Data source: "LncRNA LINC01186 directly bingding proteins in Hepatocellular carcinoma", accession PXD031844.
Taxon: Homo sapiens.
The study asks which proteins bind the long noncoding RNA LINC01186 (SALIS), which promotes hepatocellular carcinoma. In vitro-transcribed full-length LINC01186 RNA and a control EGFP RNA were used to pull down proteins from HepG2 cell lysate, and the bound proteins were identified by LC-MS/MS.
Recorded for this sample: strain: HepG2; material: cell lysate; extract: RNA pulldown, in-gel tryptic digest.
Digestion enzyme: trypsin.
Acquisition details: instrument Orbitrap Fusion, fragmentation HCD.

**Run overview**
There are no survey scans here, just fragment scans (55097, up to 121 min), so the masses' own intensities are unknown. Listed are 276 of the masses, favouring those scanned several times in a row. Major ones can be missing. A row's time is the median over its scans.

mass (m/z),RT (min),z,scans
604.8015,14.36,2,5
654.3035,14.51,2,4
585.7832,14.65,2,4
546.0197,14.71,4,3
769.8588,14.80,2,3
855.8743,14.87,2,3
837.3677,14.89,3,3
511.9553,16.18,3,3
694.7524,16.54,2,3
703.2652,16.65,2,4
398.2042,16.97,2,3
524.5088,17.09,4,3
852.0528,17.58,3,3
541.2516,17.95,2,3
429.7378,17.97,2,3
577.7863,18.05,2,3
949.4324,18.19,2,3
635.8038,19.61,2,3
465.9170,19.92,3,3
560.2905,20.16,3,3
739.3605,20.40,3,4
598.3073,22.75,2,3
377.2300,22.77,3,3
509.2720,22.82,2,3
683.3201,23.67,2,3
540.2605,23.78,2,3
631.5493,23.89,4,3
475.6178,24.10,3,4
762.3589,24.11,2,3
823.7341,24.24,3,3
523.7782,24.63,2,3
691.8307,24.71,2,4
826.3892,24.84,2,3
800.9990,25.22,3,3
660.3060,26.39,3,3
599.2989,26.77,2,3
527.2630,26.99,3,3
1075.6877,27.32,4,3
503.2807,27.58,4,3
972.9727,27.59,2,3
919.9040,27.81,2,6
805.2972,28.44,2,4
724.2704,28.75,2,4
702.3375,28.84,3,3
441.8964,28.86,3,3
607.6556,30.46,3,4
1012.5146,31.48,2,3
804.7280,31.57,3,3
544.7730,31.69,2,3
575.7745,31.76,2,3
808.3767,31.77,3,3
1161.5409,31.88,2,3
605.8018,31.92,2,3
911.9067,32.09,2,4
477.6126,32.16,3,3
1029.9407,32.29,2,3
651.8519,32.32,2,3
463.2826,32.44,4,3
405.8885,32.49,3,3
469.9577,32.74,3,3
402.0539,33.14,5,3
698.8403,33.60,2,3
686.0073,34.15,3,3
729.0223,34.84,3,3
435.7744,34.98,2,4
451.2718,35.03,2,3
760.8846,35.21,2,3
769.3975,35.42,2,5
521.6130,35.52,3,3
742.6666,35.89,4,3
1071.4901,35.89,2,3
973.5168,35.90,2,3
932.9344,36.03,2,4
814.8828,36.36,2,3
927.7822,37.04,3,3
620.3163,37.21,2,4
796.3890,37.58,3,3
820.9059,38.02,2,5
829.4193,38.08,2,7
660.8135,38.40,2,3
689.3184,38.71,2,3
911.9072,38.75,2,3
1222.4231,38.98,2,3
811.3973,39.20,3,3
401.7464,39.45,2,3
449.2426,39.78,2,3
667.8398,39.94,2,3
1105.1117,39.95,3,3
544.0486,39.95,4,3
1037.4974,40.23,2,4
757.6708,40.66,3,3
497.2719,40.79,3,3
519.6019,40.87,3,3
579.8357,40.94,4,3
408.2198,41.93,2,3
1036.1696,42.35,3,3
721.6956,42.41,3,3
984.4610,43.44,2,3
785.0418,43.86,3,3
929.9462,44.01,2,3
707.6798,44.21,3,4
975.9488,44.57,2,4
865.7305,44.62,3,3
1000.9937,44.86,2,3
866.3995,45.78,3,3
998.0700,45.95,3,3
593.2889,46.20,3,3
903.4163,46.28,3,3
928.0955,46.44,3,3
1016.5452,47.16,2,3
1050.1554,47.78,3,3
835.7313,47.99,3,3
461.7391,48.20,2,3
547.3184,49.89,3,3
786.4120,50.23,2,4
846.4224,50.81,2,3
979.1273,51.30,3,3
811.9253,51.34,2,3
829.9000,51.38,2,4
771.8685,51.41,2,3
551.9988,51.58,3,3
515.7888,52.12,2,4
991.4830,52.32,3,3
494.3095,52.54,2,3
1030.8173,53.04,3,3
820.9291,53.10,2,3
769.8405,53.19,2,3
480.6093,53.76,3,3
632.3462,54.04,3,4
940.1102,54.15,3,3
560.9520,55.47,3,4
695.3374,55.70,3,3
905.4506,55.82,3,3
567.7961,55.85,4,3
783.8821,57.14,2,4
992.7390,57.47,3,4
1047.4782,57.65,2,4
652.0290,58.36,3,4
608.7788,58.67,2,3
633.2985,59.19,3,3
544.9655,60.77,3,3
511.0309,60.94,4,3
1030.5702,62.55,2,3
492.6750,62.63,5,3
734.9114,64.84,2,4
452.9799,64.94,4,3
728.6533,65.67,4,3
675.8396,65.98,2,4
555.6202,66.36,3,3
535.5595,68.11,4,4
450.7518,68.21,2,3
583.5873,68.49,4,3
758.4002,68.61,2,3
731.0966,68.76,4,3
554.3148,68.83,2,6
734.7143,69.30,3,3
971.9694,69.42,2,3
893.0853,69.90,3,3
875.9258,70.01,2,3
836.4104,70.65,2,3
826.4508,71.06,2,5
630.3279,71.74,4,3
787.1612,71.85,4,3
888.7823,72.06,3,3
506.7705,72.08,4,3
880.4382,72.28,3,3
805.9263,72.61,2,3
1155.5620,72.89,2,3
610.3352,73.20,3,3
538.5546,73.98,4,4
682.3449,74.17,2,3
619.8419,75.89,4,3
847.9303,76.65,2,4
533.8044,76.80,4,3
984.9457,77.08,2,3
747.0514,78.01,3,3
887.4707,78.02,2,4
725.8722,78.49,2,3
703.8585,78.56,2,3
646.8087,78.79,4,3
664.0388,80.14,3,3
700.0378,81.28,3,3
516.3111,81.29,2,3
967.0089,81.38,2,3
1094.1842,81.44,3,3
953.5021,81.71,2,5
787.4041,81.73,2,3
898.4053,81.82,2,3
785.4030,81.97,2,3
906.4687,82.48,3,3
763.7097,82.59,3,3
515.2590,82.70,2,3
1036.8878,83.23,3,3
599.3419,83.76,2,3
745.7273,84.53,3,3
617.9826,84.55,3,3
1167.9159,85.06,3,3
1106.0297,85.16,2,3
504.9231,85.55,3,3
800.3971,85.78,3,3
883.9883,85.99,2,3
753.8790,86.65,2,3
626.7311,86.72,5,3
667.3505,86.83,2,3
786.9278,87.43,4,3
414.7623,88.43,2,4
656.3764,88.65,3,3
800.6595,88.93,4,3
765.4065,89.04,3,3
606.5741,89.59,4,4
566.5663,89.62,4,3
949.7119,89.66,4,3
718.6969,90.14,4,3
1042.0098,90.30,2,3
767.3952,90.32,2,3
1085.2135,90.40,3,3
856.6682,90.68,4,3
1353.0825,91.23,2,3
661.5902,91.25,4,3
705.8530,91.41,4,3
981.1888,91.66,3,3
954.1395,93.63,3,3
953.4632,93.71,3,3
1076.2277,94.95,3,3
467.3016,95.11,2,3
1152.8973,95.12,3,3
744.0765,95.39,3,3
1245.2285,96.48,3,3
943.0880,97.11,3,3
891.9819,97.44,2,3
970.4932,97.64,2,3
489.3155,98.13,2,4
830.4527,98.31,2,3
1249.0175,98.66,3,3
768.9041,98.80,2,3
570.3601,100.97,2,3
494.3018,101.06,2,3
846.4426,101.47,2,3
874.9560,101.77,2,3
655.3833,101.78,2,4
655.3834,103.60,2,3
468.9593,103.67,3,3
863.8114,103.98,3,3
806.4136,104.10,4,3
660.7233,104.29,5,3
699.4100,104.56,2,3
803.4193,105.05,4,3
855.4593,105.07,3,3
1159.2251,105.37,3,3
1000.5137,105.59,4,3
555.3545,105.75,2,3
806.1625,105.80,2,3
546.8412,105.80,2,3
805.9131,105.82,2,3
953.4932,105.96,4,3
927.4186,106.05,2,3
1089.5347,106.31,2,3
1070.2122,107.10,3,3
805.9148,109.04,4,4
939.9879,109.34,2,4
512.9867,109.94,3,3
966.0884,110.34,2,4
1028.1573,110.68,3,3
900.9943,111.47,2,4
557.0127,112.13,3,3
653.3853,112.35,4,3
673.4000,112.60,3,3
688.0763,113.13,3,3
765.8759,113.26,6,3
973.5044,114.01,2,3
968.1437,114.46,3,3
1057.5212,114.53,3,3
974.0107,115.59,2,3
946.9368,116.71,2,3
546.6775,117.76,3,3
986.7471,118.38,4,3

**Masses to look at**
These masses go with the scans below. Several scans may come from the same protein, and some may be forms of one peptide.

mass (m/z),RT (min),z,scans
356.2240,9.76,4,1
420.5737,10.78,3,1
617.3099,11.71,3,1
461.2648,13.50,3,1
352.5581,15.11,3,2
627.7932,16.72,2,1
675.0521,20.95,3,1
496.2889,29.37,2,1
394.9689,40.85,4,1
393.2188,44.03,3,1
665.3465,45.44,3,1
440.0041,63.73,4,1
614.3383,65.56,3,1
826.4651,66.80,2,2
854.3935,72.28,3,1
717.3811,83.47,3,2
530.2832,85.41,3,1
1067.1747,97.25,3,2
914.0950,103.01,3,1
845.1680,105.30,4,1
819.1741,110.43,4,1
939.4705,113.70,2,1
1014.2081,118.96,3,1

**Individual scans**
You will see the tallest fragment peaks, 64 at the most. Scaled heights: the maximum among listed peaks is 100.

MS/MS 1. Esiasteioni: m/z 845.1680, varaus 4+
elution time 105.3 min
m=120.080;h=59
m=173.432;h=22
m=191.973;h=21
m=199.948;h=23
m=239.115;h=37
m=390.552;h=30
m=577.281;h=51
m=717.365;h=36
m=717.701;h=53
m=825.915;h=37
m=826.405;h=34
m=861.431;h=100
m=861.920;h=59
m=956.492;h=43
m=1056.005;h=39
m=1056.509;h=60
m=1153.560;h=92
Candidate peptides:
- LSEKSVEERDSGSFVAFQNIPGSELMSSFAK isolated at M+1	toss-up, 60%
Protein: Lamina-associated polypeptide 2, isoform alpha (TMPO, P42166), if the peptide is right
Peak assignments: 120.080 imm. F, 577.281 y11(2+), 825.915 b15(2+), 861.431 b16(2+), 1056.005 b19(2+), 1056.509 y10, 1153.560 y11

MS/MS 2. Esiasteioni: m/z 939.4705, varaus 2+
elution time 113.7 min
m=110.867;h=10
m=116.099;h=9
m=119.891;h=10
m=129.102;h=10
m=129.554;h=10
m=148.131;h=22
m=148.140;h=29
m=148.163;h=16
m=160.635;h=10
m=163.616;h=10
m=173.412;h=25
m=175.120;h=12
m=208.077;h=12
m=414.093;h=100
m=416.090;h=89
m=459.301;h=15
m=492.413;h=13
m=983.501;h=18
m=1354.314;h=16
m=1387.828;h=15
Candidate peptides: no confident match

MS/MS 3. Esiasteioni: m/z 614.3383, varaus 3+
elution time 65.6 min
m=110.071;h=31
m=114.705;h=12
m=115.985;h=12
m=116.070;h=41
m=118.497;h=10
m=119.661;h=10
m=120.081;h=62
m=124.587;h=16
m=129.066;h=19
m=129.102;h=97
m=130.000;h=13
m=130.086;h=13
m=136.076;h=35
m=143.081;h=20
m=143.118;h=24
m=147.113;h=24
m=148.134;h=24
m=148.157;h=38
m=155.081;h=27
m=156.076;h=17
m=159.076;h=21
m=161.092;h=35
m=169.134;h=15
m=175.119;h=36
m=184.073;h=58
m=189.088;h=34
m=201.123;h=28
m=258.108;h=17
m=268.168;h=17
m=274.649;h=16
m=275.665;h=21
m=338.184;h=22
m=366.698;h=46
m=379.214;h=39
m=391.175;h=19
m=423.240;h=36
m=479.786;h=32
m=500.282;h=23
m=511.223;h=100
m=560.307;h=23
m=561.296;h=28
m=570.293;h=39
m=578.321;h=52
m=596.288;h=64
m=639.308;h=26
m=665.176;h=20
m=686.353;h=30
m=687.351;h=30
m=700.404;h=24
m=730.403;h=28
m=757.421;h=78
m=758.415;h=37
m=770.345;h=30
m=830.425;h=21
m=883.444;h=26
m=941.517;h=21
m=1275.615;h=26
Candidate peptides:
- AVRNHPGLLLMDTTFR	very likely, 90%
Protein: Pyruvate carboxylase, mitochondrial (PC, P11498)
Peak assignments: 110.071 imm. H, 120.081 imm. F, 143.118 a2, 175.119 y1, 268.168 int(PGL), 338.184 b6(2+), 366.698 b7(2+), 423.240 y3, 479.786 b9(2+), 560.307 b5-H2O, 561.296 b5-NH3, 578.321 b5, 639.308 y5, 770.345 y6, 883.444 y7, 941.517 b9-NH3

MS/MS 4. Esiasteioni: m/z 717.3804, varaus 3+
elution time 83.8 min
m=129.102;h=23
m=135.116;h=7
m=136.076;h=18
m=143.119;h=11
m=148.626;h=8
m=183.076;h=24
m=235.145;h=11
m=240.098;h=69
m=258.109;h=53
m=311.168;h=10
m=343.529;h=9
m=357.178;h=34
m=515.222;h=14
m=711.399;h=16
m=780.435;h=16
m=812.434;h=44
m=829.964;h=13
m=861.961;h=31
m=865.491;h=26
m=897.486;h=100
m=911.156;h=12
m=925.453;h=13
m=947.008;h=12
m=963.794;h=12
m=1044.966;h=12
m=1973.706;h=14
Candidate peptides:
- (ac)-ASGVAVSDGVIKVFNDM(ox)KVR	very likely, 90%
Protein: Cofilin-1 (CFL1, P23528)
Peak assignments: 183.076 b2-H2O, 240.098 b3-H2O, 258.109 b3, 357.178 b4, 711.399 y12(2+), 780.435 y14-CH4SO(2+), 812.434 y14(2+), 829.964 y15-CH4SO(2+), 861.961 y15(2+), 897.486 y16(2+), 925.453 y7, 947.008 y17(2+)

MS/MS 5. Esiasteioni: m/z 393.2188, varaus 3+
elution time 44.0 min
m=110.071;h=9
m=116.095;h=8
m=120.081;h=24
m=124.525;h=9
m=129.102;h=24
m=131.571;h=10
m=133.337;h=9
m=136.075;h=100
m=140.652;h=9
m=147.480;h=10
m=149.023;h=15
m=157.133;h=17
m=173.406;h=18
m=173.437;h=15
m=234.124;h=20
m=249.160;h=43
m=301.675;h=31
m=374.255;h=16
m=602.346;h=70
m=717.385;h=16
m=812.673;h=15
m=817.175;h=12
Candidate peptides:
- LYLADPMKAR	very likely, 90%
Protein: Signal recognition particle 9 kDa protein (SRP9, P49458)
Peak assignments: 136.075 imm. Y, 249.160 a2, 301.675 y5(2+), 374.255 y3, 602.346 y5, 717.385 y6

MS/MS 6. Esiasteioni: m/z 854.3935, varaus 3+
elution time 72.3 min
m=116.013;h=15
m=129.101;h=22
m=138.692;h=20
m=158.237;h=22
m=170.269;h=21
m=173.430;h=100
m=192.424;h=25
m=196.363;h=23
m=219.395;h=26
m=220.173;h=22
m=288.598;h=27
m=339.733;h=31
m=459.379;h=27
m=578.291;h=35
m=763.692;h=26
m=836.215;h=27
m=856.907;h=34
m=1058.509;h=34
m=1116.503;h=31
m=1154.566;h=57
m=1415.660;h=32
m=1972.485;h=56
Candidate peptides: no peptide assigned

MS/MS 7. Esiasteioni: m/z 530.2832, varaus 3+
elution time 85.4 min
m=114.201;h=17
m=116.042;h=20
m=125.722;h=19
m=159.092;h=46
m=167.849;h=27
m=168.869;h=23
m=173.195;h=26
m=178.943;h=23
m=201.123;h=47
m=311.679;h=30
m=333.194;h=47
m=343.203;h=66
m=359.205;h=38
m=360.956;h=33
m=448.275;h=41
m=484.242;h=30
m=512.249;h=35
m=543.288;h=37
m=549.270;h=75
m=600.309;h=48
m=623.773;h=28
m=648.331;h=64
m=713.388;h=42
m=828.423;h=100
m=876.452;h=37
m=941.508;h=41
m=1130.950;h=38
Candidate peptides:
- GTRLDGLDLVDTWK	near certain, 99%
Protein: Alkaline phosphatase, tissue-nonspecific isozyme (ALPL, P05186)
Peak assignments: 159.092 imm. W, 333.194 y2, 543.288 b5, 549.270 y4, 600.309 b6, 648.331 y5, 713.388 b7, 828.423 b8, 876.452 y7, 941.508 b9

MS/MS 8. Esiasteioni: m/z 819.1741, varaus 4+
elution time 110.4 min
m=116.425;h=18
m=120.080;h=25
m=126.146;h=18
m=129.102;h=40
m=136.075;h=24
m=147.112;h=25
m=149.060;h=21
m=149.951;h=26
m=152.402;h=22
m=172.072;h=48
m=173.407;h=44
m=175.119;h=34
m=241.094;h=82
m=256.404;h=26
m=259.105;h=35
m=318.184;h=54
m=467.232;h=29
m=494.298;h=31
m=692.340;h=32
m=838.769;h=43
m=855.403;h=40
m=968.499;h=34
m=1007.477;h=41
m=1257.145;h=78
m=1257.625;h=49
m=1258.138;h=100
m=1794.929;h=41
Candidate peptides:
- GNSIFGLAPMLSDTDKKPFTAILYGNGPGYK isolated at M+1	toss-up, 60%
Protein: Alkaline phosphatase, tissue-nonspecific isozyme (ALPL, P05186), if the peptide is right
Peak assignments: 120.080 imm. F, 129.102 y1-H2O, 136.075 imm. Y, 147.112 y1, 172.072 b2, 241.094 b3-H2O, 259.105 b3, 318.184 int(IFG), 692.340 y7, 855.403 y8, 968.499 y9, 1257.145 y23(2+)

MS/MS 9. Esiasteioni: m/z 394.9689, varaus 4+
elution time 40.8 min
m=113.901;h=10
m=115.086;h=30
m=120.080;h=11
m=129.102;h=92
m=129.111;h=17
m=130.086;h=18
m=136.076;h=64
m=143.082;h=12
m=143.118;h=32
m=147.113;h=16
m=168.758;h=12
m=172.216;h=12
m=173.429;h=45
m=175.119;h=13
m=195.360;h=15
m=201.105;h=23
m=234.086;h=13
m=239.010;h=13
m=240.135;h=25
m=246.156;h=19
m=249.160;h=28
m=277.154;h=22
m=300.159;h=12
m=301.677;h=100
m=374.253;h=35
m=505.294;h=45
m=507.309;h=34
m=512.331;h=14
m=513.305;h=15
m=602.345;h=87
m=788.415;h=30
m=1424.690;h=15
Compared with scan 5, this peptide measures about 399.21 Da heavier. The peaks in common include that scan's y3, y5 and y5(2+).
Candidate peptides:
- AAEKLYLADPMKAR	near certain, 99%
Protein: Signal recognition particle 9 kDa protein (SRP9, P49458)
Peak assignments: 115.086 a2, 136.076 imm. Y, 143.082 b2, 175.119 y1, 246.156 y2, 249.160 int(LY-CO), 277.154 int(LY), 300.159 int(LAD), 301.677 y5(2+), 374.253 y3, 505.294 y4, 513.305 b5, 602.345 y5, 788.415 y7

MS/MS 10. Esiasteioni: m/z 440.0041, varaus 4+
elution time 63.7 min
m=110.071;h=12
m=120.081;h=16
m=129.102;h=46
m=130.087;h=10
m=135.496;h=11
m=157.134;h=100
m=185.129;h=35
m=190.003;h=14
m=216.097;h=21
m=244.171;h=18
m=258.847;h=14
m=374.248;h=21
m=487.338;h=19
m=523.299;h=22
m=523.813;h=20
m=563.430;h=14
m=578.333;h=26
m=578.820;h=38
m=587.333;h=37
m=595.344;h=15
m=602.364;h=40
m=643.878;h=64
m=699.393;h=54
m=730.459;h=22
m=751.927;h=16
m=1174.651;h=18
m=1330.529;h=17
Candidate peptides:
- ALASQLQDSLKDLKAR	near certain, 99%
Protein: Vinculin (VCL, P18206)
Peak assignments: 157.134 a2, 185.129 b2, 216.097 int(SQ), 244.171 y4(2+), 374.248 y3, 487.338 y4, 523.299 y9(2+), 578.333 b11(2+), 578.820 y10-NH3(2+), 587.333 y10(2+), 602.364 y5, 643.878 y11(2+), 699.393 y12-NH3(2+), 730.459 y6

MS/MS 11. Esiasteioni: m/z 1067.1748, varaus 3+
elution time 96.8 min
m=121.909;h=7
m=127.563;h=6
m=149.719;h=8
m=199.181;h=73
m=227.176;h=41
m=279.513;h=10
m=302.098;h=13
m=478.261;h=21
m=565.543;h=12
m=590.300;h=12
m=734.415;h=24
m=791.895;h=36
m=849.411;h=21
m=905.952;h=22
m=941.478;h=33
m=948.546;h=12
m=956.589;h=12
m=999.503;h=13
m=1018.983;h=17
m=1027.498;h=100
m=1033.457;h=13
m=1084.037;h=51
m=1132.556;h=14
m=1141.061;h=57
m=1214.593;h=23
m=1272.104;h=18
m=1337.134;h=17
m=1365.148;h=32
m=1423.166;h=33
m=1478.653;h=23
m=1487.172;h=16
Candidate peptides:
- LLEDGEDFNLGDALDSSNSMQTIQKTTTR	near certain, 99%
Protein: Keratin, type I cytoskeletal 18 (KRT18, P05783) (or a close relative)
Peak assignments: 199.181 a2, 227.176 b2, 302.098 int(EDG), 478.261 y4, 734.415 y6, 791.895 y14(2+), 849.411 y15(2+), 905.952 y16(2+), 941.478 y17(2+), 948.546 y8, 1018.983 y19-NH3(2+), 1027.498 y19(2+), 1033.457 b9, 1084.037 y20(2+), 1132.556 y21-NH3(2+), 1141.061 y21(2+), 1214.593 y22(2+), 1272.104 y23(2+), 1365.148 y25(2+), 1478.653 y27-NH3(2+), 1487.172 y27(2+)

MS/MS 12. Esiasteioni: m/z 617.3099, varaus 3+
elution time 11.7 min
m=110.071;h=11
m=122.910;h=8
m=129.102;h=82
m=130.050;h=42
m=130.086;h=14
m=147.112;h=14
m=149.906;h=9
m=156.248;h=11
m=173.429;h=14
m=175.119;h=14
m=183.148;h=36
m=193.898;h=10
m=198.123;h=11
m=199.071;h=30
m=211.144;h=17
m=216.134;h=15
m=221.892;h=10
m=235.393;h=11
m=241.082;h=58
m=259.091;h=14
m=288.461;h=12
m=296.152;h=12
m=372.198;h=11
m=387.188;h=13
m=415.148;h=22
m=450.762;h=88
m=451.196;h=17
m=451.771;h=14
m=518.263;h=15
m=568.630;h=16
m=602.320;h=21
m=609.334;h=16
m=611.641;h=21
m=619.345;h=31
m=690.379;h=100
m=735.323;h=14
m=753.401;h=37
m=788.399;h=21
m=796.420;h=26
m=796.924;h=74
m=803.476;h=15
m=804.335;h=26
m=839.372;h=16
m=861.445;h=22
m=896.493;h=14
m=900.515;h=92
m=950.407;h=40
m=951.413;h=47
Candidate peptides:
- (ac)-SESSSKSSQPLASKQEK	near certain, 99%
Protein: High mobility group protein HMG-I/HMG-Y (HMGA1, P17096)
Peak assignments: 129.102 y1-H2O, 130.050 b1, 130.086 y1-NH3, 147.112 y1, 183.148 int(PL-CO), 198.123 int(SK-H2O), 211.144 int(PL), 216.134 int(SK), 241.082 b2-H2O, 259.091 b2, 387.188 y3-NH3, 415.148 b4-H2O, 450.762 y8(2+), 602.320 y5-NH3, 611.641 precursor-NH3(3+), 619.345 y5, 690.379 y6, 735.323 b7, 796.420 y15(2+), 803.476 y7, 804.335 b8-H2O, 900.515 y8, 950.407 b9, 951.413 b9+i

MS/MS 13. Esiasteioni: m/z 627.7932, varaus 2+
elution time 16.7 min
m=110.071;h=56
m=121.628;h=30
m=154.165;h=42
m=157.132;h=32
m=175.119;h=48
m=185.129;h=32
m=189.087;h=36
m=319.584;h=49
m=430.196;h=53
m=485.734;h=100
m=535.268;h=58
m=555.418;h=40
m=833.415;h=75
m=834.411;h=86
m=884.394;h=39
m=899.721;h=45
Candidate peptides: unidentified

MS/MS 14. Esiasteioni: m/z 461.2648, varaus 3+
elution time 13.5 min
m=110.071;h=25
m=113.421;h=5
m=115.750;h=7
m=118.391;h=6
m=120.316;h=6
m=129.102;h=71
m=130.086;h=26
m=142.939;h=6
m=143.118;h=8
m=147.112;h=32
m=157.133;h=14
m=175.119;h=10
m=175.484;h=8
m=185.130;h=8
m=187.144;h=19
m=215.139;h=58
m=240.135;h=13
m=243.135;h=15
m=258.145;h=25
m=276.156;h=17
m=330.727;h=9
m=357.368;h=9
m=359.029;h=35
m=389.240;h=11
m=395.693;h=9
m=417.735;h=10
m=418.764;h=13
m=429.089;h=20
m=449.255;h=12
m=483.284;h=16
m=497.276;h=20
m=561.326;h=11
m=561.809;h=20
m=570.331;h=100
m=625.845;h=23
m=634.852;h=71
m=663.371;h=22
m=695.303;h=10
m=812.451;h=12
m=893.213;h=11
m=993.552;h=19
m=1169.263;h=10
Candidate peptides:
- LESKIREHLEK	near certain, 98%
Protein: Keratin, type I cytoskeletal 18 (KRT18, P05783) (or a close relative)
Peak assignments: 110.071 imm. H, 129.102 y1-H2O, 130.086 y1-NH3, 147.112 y1, 215.139 a2, 243.135 b2, 258.145 y2-H2O, 276.156 y2, 389.240 y3, 497.276 b8(2+), 561.326 y9-H2O(2+), 570.331 y9(2+), 625.845 y10-H2O(2+), 634.852 y10(2+), 993.552 b8

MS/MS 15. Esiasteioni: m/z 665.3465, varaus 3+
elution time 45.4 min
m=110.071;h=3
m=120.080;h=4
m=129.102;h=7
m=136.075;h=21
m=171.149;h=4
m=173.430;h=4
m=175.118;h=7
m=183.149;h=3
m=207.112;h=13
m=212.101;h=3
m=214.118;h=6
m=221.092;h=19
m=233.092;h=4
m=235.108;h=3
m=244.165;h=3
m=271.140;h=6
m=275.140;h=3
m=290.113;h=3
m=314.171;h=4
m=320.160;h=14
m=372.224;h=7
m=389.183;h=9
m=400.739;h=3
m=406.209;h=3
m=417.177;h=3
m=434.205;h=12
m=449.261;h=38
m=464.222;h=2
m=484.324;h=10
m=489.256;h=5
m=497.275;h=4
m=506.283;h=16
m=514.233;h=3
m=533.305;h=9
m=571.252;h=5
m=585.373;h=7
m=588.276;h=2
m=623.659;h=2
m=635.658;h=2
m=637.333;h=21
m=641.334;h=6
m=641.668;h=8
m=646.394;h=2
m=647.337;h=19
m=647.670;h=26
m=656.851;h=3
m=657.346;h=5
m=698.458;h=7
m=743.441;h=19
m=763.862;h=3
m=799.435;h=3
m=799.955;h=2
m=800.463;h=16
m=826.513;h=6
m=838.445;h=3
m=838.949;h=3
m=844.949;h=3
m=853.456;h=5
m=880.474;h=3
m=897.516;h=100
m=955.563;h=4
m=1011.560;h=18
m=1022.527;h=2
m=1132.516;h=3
Candidate peptides:
- AGAAAGGRGGGAWGPGRGGAGGLR	toss-up, 60%
Protein: Protein FAM117A (FAM117A, Q9C073), if the peptide is right
Peak assignments: 372.224 y8(2+), 400.739 y9(2+), 449.261 y10(2+), 743.441 y8, 800.463 y9, 897.516 y10

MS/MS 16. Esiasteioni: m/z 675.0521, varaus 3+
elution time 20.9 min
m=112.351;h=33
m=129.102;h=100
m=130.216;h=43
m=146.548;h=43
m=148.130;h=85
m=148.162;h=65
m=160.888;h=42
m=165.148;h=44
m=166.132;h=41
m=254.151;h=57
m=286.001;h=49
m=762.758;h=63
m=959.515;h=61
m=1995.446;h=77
Candidate peptides: unassigned

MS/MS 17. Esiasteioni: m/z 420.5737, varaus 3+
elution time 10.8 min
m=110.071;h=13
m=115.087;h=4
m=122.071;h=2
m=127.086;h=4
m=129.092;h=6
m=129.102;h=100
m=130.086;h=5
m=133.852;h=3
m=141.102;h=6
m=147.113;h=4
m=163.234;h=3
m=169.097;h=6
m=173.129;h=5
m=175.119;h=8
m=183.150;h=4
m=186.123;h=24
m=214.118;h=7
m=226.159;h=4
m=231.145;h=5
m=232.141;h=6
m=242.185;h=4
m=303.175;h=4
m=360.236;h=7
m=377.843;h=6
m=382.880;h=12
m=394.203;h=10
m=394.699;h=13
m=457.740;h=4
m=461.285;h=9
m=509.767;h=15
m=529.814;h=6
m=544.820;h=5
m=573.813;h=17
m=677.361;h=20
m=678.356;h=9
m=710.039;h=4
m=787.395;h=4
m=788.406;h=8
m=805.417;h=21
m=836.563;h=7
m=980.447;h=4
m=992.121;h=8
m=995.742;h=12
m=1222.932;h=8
Candidate peptides:
- LKNVQSETKGR	near certain, 99%
Protein: Helicase-like transcription factor (HLTF, Q14527)
Peak assignments: 175.119 y1, 231.145 y4(2+), 232.141 y2, 242.185 b2, 360.236 y3, 382.880 y10(3+), 394.203 y7-H2O(2+), 394.699 y7-NH3(2+), 461.285 y4, 509.767 y9(2+), 573.813 y10(2+), 677.361 y6, 805.417 y7

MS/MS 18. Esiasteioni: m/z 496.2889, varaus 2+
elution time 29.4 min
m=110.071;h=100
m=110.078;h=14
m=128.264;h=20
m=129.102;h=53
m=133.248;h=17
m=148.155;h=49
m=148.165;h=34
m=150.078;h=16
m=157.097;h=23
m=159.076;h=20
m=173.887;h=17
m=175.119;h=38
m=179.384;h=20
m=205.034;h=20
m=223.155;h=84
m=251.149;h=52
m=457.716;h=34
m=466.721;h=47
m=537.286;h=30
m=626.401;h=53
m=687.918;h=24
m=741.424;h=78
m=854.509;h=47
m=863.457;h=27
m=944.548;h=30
Candidate peptides:
- HLDQIIPR	very likely, 85%
Protein: Stalled ribosome sensor GCN1 (GCN1, Q92616)
Peak assignments: 110.071 imm. H, 175.119 y1, 223.155 a2, 251.149 b2, 626.401 y5, 741.424 y6, 854.509 y7

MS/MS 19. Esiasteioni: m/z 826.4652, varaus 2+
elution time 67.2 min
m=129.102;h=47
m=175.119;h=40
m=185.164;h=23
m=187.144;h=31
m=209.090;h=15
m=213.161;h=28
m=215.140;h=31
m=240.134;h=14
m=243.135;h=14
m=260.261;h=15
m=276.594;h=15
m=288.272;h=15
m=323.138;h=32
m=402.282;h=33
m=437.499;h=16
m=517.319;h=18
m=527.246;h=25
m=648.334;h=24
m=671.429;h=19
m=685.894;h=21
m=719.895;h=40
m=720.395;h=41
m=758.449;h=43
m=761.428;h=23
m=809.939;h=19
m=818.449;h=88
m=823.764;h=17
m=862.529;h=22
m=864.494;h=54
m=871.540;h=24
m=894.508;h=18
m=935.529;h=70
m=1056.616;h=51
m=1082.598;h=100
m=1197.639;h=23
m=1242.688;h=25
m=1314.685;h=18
Candidate peptides:
- VLNDKFASFIDKVR	near certain, 99%
Protein: Keratin, type II cytoskeletal 74 (KRT74, Q7RTS7) (or a close relative), a common contaminant
Peak assignments: 175.119 y1, 185.164 a2, 213.161 b2, 402.282 y3, 720.395 y12(2+), 864.494 y7, 935.529 y8, 1082.598 y9

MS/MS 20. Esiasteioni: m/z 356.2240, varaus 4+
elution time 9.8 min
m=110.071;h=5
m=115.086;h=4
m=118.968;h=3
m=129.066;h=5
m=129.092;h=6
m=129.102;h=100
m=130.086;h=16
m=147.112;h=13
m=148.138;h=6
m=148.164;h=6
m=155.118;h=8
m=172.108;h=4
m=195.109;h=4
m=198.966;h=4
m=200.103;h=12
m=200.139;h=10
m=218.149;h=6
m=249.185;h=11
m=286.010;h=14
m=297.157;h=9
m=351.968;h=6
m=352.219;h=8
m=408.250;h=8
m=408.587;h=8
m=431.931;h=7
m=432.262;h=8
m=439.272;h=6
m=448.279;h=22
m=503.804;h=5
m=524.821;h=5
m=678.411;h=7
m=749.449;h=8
Candidate peptides:
- KAGAAKPRKPAGAAK	very likely, 85%
Protein: Histone H1.3 (H1-3, P16402)
Peak assignments: 129.102 y1-H2O, 130.086 y1-NH3, 147.112 y1, 200.103 int(AGA), 200.139 b2, 218.149 y2, 297.157 int(PAGA), 351.968 precursor-NH3(4+), 352.219 precursor-NH3(4+)+i, 408.250 y13(3+), 408.587 y13(3+)+i, 431.931 y14(3+), 432.262 y14(3+)+i, 448.279 y9(2+)

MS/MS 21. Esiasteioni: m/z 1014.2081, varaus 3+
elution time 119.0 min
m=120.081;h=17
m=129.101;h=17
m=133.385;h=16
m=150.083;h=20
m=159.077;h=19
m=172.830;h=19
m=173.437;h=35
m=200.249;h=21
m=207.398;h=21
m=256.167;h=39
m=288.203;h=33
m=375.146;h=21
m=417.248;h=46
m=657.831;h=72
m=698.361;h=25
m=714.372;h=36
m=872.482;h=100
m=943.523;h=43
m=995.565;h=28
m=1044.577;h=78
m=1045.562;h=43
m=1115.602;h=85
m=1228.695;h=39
Candidate peptides:
- AAIISAEGDSKAAELIANSLATAGDGLIELR	very likely, 90%
Protein: Prohibitin 1 (PHB1, P35232)
Peak assignments: 159.077 int(SA), 256.167 b3, 288.203 y2, 417.248 y3, 657.831 b14(2+), 714.372 b15(2+), 872.482 y8, 943.523 y9, 1044.577 y10, 1115.602 y11, 1228.695 y12

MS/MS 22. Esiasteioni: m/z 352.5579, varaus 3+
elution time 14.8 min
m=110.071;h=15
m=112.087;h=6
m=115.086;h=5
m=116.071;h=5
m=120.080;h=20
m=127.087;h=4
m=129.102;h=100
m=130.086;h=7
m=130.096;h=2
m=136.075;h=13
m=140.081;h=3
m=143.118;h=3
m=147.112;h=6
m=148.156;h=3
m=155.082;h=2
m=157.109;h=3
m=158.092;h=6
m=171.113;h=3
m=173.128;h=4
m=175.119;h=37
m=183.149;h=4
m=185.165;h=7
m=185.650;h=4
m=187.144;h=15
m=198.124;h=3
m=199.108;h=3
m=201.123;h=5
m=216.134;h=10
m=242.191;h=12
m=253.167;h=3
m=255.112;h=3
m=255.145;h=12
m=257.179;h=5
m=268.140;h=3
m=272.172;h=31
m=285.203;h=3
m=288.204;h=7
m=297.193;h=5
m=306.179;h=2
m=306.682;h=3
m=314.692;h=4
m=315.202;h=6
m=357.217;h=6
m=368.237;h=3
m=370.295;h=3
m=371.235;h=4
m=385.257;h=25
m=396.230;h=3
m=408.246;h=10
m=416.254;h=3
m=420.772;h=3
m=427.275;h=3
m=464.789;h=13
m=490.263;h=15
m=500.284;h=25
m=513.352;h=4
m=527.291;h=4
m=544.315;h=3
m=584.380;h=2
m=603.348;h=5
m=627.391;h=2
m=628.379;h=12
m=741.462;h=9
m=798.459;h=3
Candidate peptides:
- SKVLKDLPR	near certain, 98%
Protein: Pyruvate carboxylase, mitochondrial (PC, P11498)
Peak assignments: 112.087 imm. R-NH3, 157.109 y1-H2O, 158.092 y1-NH3, 175.119 y1, 198.124 b2-H2O, 199.108 b2-NH3, 216.134 b2, 255.145 y2-NH3, 272.172 y2, 297.193 b3-H2O, 306.179 y5-NH3(2+), 314.692 y5(2+), 315.202 b3, 371.235 y6(2+), 385.257 y3, 420.772 y7(2+), 500.284 y4, 628.379 y5, 741.462 y6

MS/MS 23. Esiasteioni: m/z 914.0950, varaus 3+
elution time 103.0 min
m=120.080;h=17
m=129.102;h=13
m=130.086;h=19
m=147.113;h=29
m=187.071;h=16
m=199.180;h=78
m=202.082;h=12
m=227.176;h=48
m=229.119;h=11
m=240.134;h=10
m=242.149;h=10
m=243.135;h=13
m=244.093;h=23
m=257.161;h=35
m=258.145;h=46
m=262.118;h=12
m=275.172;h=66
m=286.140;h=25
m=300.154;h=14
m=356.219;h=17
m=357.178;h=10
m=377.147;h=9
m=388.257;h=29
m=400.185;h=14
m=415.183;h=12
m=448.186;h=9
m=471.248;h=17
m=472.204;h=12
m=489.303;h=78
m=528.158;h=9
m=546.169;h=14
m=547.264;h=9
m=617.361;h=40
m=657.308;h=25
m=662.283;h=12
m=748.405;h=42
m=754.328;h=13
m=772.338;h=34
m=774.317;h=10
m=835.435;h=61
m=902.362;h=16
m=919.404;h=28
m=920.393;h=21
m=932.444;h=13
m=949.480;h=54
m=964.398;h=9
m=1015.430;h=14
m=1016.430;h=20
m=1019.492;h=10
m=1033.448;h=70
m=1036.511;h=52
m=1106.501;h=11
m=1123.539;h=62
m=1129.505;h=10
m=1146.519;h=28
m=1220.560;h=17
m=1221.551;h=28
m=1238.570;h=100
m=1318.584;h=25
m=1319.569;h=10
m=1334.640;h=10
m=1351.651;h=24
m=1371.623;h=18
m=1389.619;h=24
Compared with scan 11, this peptide measures about 459.24 Da lighter. Recurring here: that scan's b2 and b9. Shifted by that mass: scan 11's y6 to 275.172 (y2 here), y8 to 489.303 (y4 here).
Candidate peptides:
- LLEDGEDFNLGDALDSSNSMQTIQK	near certain, 99%
Protein: Keratin, type I cytoskeletal 18 (KRT18, P05783) (or a close relative)
Peak assignments: 120.080 imm. F, 129.102 y1-H2O, 130.086 y1-NH3, 147.113 y1, 187.071 int(GE), 199.180 a2, 202.082 int(SN), 227.176 b2, 229.119 int(LD), 242.149 int(IQ), 243.135 int(LE), 244.093 int(GDA), 257.161 y2-H2O, 258.145 y2-NH3, 262.118 int(FN), 275.172 y2, 286.140 int(LGD), 300.154 int(DAL), 356.219 b3, 357.178 int(LGDA), 377.147 int(DFN), 388.257 y3, 400.185 int(NLGD), 415.183 int(LEDG), 448.186 int(SMQT), 471.248 b4, 489.303 y4, 617.361 y5, 657.308 b6, 748.405 y6, 754.328 b7-H2O, 772.338 b7, 835.435 y7, 919.404 b8, 932.444 y8-NH3, 949.480 y8, 1015.430 b9-H2O, 1016.430 b9-NH3, 1019.492 y9-NH3, 1033.448 b9, 1036.511 y9, 1123.539 y10, 1129.505 b10-NH3, 1220.560 y11-H2O, 1221.551 y11-NH3, 1238.570 y11, 1318.584 b12, 1334.640 y12-NH3, 1351.651 y12, 1389.619 b13

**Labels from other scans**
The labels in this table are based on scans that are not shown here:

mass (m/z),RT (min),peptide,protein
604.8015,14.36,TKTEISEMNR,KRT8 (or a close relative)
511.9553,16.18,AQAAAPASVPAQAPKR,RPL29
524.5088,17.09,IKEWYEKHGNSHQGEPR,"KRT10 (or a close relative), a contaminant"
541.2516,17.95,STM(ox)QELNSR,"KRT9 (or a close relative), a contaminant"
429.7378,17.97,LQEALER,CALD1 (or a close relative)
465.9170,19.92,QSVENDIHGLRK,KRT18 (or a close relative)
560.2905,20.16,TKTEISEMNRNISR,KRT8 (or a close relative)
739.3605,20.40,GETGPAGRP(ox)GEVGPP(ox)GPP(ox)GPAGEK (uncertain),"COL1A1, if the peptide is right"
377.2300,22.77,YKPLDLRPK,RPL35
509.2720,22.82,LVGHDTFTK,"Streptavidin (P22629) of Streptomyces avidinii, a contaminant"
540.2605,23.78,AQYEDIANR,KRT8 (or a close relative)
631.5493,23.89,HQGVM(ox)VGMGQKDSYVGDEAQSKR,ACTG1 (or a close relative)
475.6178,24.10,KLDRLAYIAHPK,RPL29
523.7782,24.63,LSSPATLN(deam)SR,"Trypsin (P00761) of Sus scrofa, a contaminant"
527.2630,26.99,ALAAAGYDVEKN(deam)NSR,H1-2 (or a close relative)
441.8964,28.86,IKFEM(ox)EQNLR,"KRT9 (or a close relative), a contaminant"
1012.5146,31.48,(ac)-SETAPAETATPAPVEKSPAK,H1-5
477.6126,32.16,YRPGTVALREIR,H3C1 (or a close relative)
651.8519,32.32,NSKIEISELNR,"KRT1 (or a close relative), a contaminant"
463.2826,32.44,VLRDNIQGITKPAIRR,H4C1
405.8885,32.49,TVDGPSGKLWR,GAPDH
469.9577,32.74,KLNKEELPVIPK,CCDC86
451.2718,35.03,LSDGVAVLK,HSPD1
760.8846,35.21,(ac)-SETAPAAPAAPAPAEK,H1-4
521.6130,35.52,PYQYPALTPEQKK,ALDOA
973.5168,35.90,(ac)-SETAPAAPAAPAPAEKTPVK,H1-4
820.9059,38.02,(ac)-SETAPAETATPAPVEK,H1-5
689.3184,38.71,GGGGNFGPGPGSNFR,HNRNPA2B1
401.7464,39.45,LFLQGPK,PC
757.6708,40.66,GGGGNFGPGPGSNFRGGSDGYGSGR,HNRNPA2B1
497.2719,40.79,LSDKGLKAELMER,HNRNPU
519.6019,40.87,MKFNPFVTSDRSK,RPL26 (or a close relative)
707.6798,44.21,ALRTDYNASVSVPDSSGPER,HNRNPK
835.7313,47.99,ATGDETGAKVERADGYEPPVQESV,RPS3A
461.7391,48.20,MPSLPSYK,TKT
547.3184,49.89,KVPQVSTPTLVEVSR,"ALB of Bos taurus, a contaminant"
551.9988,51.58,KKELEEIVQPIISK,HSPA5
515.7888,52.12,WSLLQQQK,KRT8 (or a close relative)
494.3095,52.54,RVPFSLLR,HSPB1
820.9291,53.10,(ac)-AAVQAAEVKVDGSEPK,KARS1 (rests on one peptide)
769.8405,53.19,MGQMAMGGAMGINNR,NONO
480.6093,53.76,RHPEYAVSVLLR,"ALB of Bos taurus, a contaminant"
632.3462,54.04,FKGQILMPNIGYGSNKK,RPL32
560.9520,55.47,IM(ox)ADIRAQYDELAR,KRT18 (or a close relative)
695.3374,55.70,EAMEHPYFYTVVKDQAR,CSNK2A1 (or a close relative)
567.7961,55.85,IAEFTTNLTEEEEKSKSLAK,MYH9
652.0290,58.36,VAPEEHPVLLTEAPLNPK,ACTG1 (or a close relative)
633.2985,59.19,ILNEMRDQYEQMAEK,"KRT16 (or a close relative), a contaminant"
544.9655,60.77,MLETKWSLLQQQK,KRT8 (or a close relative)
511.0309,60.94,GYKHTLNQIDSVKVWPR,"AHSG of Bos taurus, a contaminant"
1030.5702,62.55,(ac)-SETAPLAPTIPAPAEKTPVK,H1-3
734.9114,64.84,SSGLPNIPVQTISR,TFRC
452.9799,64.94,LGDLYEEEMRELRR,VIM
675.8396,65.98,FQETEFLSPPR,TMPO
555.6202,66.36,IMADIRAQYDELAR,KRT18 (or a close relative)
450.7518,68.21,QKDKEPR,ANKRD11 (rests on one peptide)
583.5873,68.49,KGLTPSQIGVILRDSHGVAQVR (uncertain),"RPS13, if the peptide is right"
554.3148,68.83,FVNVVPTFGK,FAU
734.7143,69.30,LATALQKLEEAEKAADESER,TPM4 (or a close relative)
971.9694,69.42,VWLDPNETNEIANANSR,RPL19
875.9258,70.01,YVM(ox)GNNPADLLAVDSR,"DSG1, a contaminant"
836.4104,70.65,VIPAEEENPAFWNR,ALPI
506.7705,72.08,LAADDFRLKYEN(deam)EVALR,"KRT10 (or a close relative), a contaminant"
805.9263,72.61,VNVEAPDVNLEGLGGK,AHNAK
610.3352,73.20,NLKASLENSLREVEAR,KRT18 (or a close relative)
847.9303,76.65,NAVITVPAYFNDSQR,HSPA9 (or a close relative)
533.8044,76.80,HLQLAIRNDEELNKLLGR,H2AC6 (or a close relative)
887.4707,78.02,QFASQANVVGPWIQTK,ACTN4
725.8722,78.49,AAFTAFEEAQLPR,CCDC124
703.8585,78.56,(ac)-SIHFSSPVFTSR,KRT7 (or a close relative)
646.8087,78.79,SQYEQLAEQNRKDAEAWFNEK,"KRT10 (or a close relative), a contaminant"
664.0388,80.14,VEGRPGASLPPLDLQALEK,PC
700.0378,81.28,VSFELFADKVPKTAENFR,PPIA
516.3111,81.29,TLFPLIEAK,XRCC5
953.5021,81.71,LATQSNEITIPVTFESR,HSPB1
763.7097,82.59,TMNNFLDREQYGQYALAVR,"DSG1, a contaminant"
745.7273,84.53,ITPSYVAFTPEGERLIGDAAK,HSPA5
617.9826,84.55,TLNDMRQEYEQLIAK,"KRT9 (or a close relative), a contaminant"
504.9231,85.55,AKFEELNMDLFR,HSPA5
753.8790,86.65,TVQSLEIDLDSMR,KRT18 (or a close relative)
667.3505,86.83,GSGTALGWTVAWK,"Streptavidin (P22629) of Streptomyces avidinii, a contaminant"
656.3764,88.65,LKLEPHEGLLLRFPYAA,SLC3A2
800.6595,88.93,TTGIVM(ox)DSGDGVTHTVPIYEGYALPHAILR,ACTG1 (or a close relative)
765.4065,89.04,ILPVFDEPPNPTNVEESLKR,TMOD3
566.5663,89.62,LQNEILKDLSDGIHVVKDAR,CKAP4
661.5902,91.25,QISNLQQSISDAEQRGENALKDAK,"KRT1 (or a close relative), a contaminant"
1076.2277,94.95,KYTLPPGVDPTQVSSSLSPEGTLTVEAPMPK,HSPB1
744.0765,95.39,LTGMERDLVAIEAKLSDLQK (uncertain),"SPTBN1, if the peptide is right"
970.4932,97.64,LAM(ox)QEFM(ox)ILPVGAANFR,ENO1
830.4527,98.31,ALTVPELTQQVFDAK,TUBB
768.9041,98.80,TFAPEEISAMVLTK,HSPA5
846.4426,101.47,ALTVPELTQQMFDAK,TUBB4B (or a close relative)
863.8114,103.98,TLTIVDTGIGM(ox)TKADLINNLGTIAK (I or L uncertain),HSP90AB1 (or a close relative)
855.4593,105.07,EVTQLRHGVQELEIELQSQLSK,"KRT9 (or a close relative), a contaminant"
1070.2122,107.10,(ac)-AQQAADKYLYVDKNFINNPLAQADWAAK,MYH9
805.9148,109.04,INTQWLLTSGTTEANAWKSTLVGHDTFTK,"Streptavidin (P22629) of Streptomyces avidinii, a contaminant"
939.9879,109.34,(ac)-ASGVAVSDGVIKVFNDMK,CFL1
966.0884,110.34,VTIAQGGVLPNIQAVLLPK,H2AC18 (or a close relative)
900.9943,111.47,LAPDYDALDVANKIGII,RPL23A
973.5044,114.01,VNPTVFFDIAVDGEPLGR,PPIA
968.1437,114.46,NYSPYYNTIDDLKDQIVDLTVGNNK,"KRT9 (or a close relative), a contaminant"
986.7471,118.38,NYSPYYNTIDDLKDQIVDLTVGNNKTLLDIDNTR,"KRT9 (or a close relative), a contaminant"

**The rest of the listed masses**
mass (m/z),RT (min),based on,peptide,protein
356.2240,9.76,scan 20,KAGAAKPRKPAGAAK,H1-3
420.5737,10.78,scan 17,LKNVQSETKGR,HLTF
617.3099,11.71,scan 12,(ac)-SESSSKSSQPLASKQEK,HMGA1
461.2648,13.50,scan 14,LESKIREHLEK,KRT18 (or a close relative)
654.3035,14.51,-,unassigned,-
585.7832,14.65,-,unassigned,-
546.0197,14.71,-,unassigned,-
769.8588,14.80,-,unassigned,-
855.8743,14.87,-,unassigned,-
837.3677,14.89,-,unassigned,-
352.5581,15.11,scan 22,SKVLKDLPR,PC
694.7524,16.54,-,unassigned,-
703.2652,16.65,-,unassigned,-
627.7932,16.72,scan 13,unassigned,-
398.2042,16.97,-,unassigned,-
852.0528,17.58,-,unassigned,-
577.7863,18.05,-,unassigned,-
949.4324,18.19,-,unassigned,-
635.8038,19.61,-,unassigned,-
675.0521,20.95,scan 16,unassigned,-
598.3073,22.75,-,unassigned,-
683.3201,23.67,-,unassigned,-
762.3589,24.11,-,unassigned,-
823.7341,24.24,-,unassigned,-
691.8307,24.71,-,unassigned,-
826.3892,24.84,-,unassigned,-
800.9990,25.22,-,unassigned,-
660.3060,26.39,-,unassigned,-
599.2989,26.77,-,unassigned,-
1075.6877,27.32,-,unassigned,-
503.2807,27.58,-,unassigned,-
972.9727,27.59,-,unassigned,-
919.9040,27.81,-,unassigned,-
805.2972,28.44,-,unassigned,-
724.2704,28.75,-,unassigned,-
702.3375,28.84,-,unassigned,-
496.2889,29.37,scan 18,HLDQIIPR,GCN1
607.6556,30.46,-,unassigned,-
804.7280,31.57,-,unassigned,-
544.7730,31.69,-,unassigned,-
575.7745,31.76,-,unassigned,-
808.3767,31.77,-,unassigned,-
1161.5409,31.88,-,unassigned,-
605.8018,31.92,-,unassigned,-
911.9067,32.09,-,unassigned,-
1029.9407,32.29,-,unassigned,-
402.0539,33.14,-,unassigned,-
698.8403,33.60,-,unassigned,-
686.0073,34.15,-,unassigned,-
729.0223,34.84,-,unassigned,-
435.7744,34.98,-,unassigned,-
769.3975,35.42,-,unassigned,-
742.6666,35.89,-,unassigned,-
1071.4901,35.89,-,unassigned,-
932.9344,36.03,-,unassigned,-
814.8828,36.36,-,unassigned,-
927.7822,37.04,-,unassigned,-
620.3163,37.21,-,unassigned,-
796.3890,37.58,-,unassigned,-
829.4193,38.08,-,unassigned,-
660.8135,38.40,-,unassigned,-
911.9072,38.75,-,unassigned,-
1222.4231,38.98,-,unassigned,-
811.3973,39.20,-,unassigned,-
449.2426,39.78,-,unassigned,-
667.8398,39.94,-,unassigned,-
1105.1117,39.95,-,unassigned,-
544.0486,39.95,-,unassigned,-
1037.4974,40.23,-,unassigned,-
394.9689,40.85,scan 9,AAEKLYLADPMKAR,SRP9
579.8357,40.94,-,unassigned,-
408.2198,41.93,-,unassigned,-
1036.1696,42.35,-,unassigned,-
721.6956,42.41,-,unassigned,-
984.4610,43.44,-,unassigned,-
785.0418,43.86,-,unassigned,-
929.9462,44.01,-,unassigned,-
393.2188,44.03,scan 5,LYLADPMKAR,SRP9
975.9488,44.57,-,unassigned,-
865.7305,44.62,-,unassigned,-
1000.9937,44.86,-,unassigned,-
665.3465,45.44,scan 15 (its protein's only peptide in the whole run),AGAAAGGRGGGAWGPGRGGAGGLR (uncertain),"FAM117A, if the peptide is right (rests on one peptide)"
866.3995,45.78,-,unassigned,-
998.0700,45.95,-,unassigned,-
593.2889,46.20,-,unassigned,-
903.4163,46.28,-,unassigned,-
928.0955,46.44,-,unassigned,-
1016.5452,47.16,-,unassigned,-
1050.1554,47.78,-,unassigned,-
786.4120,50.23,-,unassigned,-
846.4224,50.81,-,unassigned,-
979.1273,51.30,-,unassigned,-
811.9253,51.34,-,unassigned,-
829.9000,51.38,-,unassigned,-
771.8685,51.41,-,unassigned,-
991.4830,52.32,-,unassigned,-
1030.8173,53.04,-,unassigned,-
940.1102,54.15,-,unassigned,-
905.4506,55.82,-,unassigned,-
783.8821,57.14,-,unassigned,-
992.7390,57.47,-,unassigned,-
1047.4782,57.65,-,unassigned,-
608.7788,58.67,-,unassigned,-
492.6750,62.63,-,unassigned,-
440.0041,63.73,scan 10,ALASQLQDSLKDLKAR,VCL
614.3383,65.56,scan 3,AVRNHPGLLLMDTTFR,PC
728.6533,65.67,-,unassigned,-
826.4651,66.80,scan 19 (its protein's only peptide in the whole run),VLNDKFASFIDKVR,"KRT74 (or a close relative), a contaminant (rests on one peptide)"
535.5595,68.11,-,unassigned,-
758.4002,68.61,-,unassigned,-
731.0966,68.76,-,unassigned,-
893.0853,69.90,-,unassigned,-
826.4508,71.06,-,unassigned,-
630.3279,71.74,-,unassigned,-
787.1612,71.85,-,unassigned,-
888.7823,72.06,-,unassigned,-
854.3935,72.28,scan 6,unassigned,-
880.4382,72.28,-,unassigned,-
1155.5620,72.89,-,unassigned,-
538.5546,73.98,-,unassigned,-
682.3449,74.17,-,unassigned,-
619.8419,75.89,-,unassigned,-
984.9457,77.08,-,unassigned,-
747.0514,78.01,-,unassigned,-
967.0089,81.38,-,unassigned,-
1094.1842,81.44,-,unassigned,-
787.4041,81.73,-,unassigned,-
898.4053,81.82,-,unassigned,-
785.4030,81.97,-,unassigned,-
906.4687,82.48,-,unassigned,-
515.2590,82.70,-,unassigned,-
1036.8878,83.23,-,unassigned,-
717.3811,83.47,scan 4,(ac)-ASGVAVSDGVIKVFNDM(ox)KVR,CFL1
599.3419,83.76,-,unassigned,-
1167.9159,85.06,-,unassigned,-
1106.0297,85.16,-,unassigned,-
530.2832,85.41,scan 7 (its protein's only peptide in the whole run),GTRLDGLDLVDTWK,ALPL (rests on one peptide)
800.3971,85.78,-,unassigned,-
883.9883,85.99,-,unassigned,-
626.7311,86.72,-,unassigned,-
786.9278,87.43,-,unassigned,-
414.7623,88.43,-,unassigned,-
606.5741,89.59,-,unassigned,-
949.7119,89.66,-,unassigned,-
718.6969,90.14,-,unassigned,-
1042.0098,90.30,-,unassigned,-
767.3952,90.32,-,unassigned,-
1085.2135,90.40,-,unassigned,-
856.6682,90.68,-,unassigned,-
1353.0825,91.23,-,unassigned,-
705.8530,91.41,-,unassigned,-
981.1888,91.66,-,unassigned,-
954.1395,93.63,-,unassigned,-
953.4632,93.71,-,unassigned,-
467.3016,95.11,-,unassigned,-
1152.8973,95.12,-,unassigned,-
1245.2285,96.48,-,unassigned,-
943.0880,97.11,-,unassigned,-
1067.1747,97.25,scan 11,LLEDGEDFNLGDALDSSNSMQTIQKTTTR,KRT18 (or a close relative)
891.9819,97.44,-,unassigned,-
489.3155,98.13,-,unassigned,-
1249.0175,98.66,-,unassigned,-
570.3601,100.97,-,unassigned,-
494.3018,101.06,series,"likely a PEG-type polymer or detergent, one of a series with steps of C2H4O",-
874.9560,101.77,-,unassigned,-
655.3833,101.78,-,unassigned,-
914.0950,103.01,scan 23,LLEDGEDFNLGDALDSSNSMQTIQK,KRT18 (or a close relative)
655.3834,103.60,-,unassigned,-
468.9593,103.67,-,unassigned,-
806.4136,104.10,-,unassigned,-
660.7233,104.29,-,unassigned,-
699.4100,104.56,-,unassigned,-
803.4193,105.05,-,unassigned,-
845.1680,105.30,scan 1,LSEKSVEERDSGSFVAFQNIPGSELMSSFAK isolated at M+1 (uncertain),"TMPO, if the peptide is right"
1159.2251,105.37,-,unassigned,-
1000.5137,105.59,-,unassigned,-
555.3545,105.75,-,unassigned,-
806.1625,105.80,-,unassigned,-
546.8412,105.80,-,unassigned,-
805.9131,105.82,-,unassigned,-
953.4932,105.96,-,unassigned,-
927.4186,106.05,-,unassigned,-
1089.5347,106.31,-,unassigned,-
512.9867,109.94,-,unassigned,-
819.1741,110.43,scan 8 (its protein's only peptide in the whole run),GNSIFGLAPMLSDTDKKPFTAILYGNGPGYK isolated at M+1 (uncertain),"ALPL, if the peptide is right (rests on one peptide)"
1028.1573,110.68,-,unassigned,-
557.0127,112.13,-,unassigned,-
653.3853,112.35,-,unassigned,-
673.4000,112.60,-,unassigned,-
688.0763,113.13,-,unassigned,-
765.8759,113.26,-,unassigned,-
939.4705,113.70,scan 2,unassigned,-
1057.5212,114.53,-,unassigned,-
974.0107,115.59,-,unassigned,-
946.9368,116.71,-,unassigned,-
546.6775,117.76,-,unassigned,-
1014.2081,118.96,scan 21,AAIISAEGDSKAAELIANSLATAGDGLIELR,PHB1

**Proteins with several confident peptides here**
- Scans 3 and 22: 2 peptides of Pyruvate carboxylase, mitochondrial (PC, P11498). These scans cover residues 556-571 and 965-973 of its 1178 residues.
- Scans 5 and 9: 2 peptides of Signal recognition particle 9 kDa protein (SRP9, P49458). These scans cover residues 13-26 of its 86 residues.
- Scans 11, 14 and 23: 3 peptides of Keratin, type I cytoskeletal 18 (KRT18, P05783). These scans cover residues 108-118 and 383-411 of its 430 residues.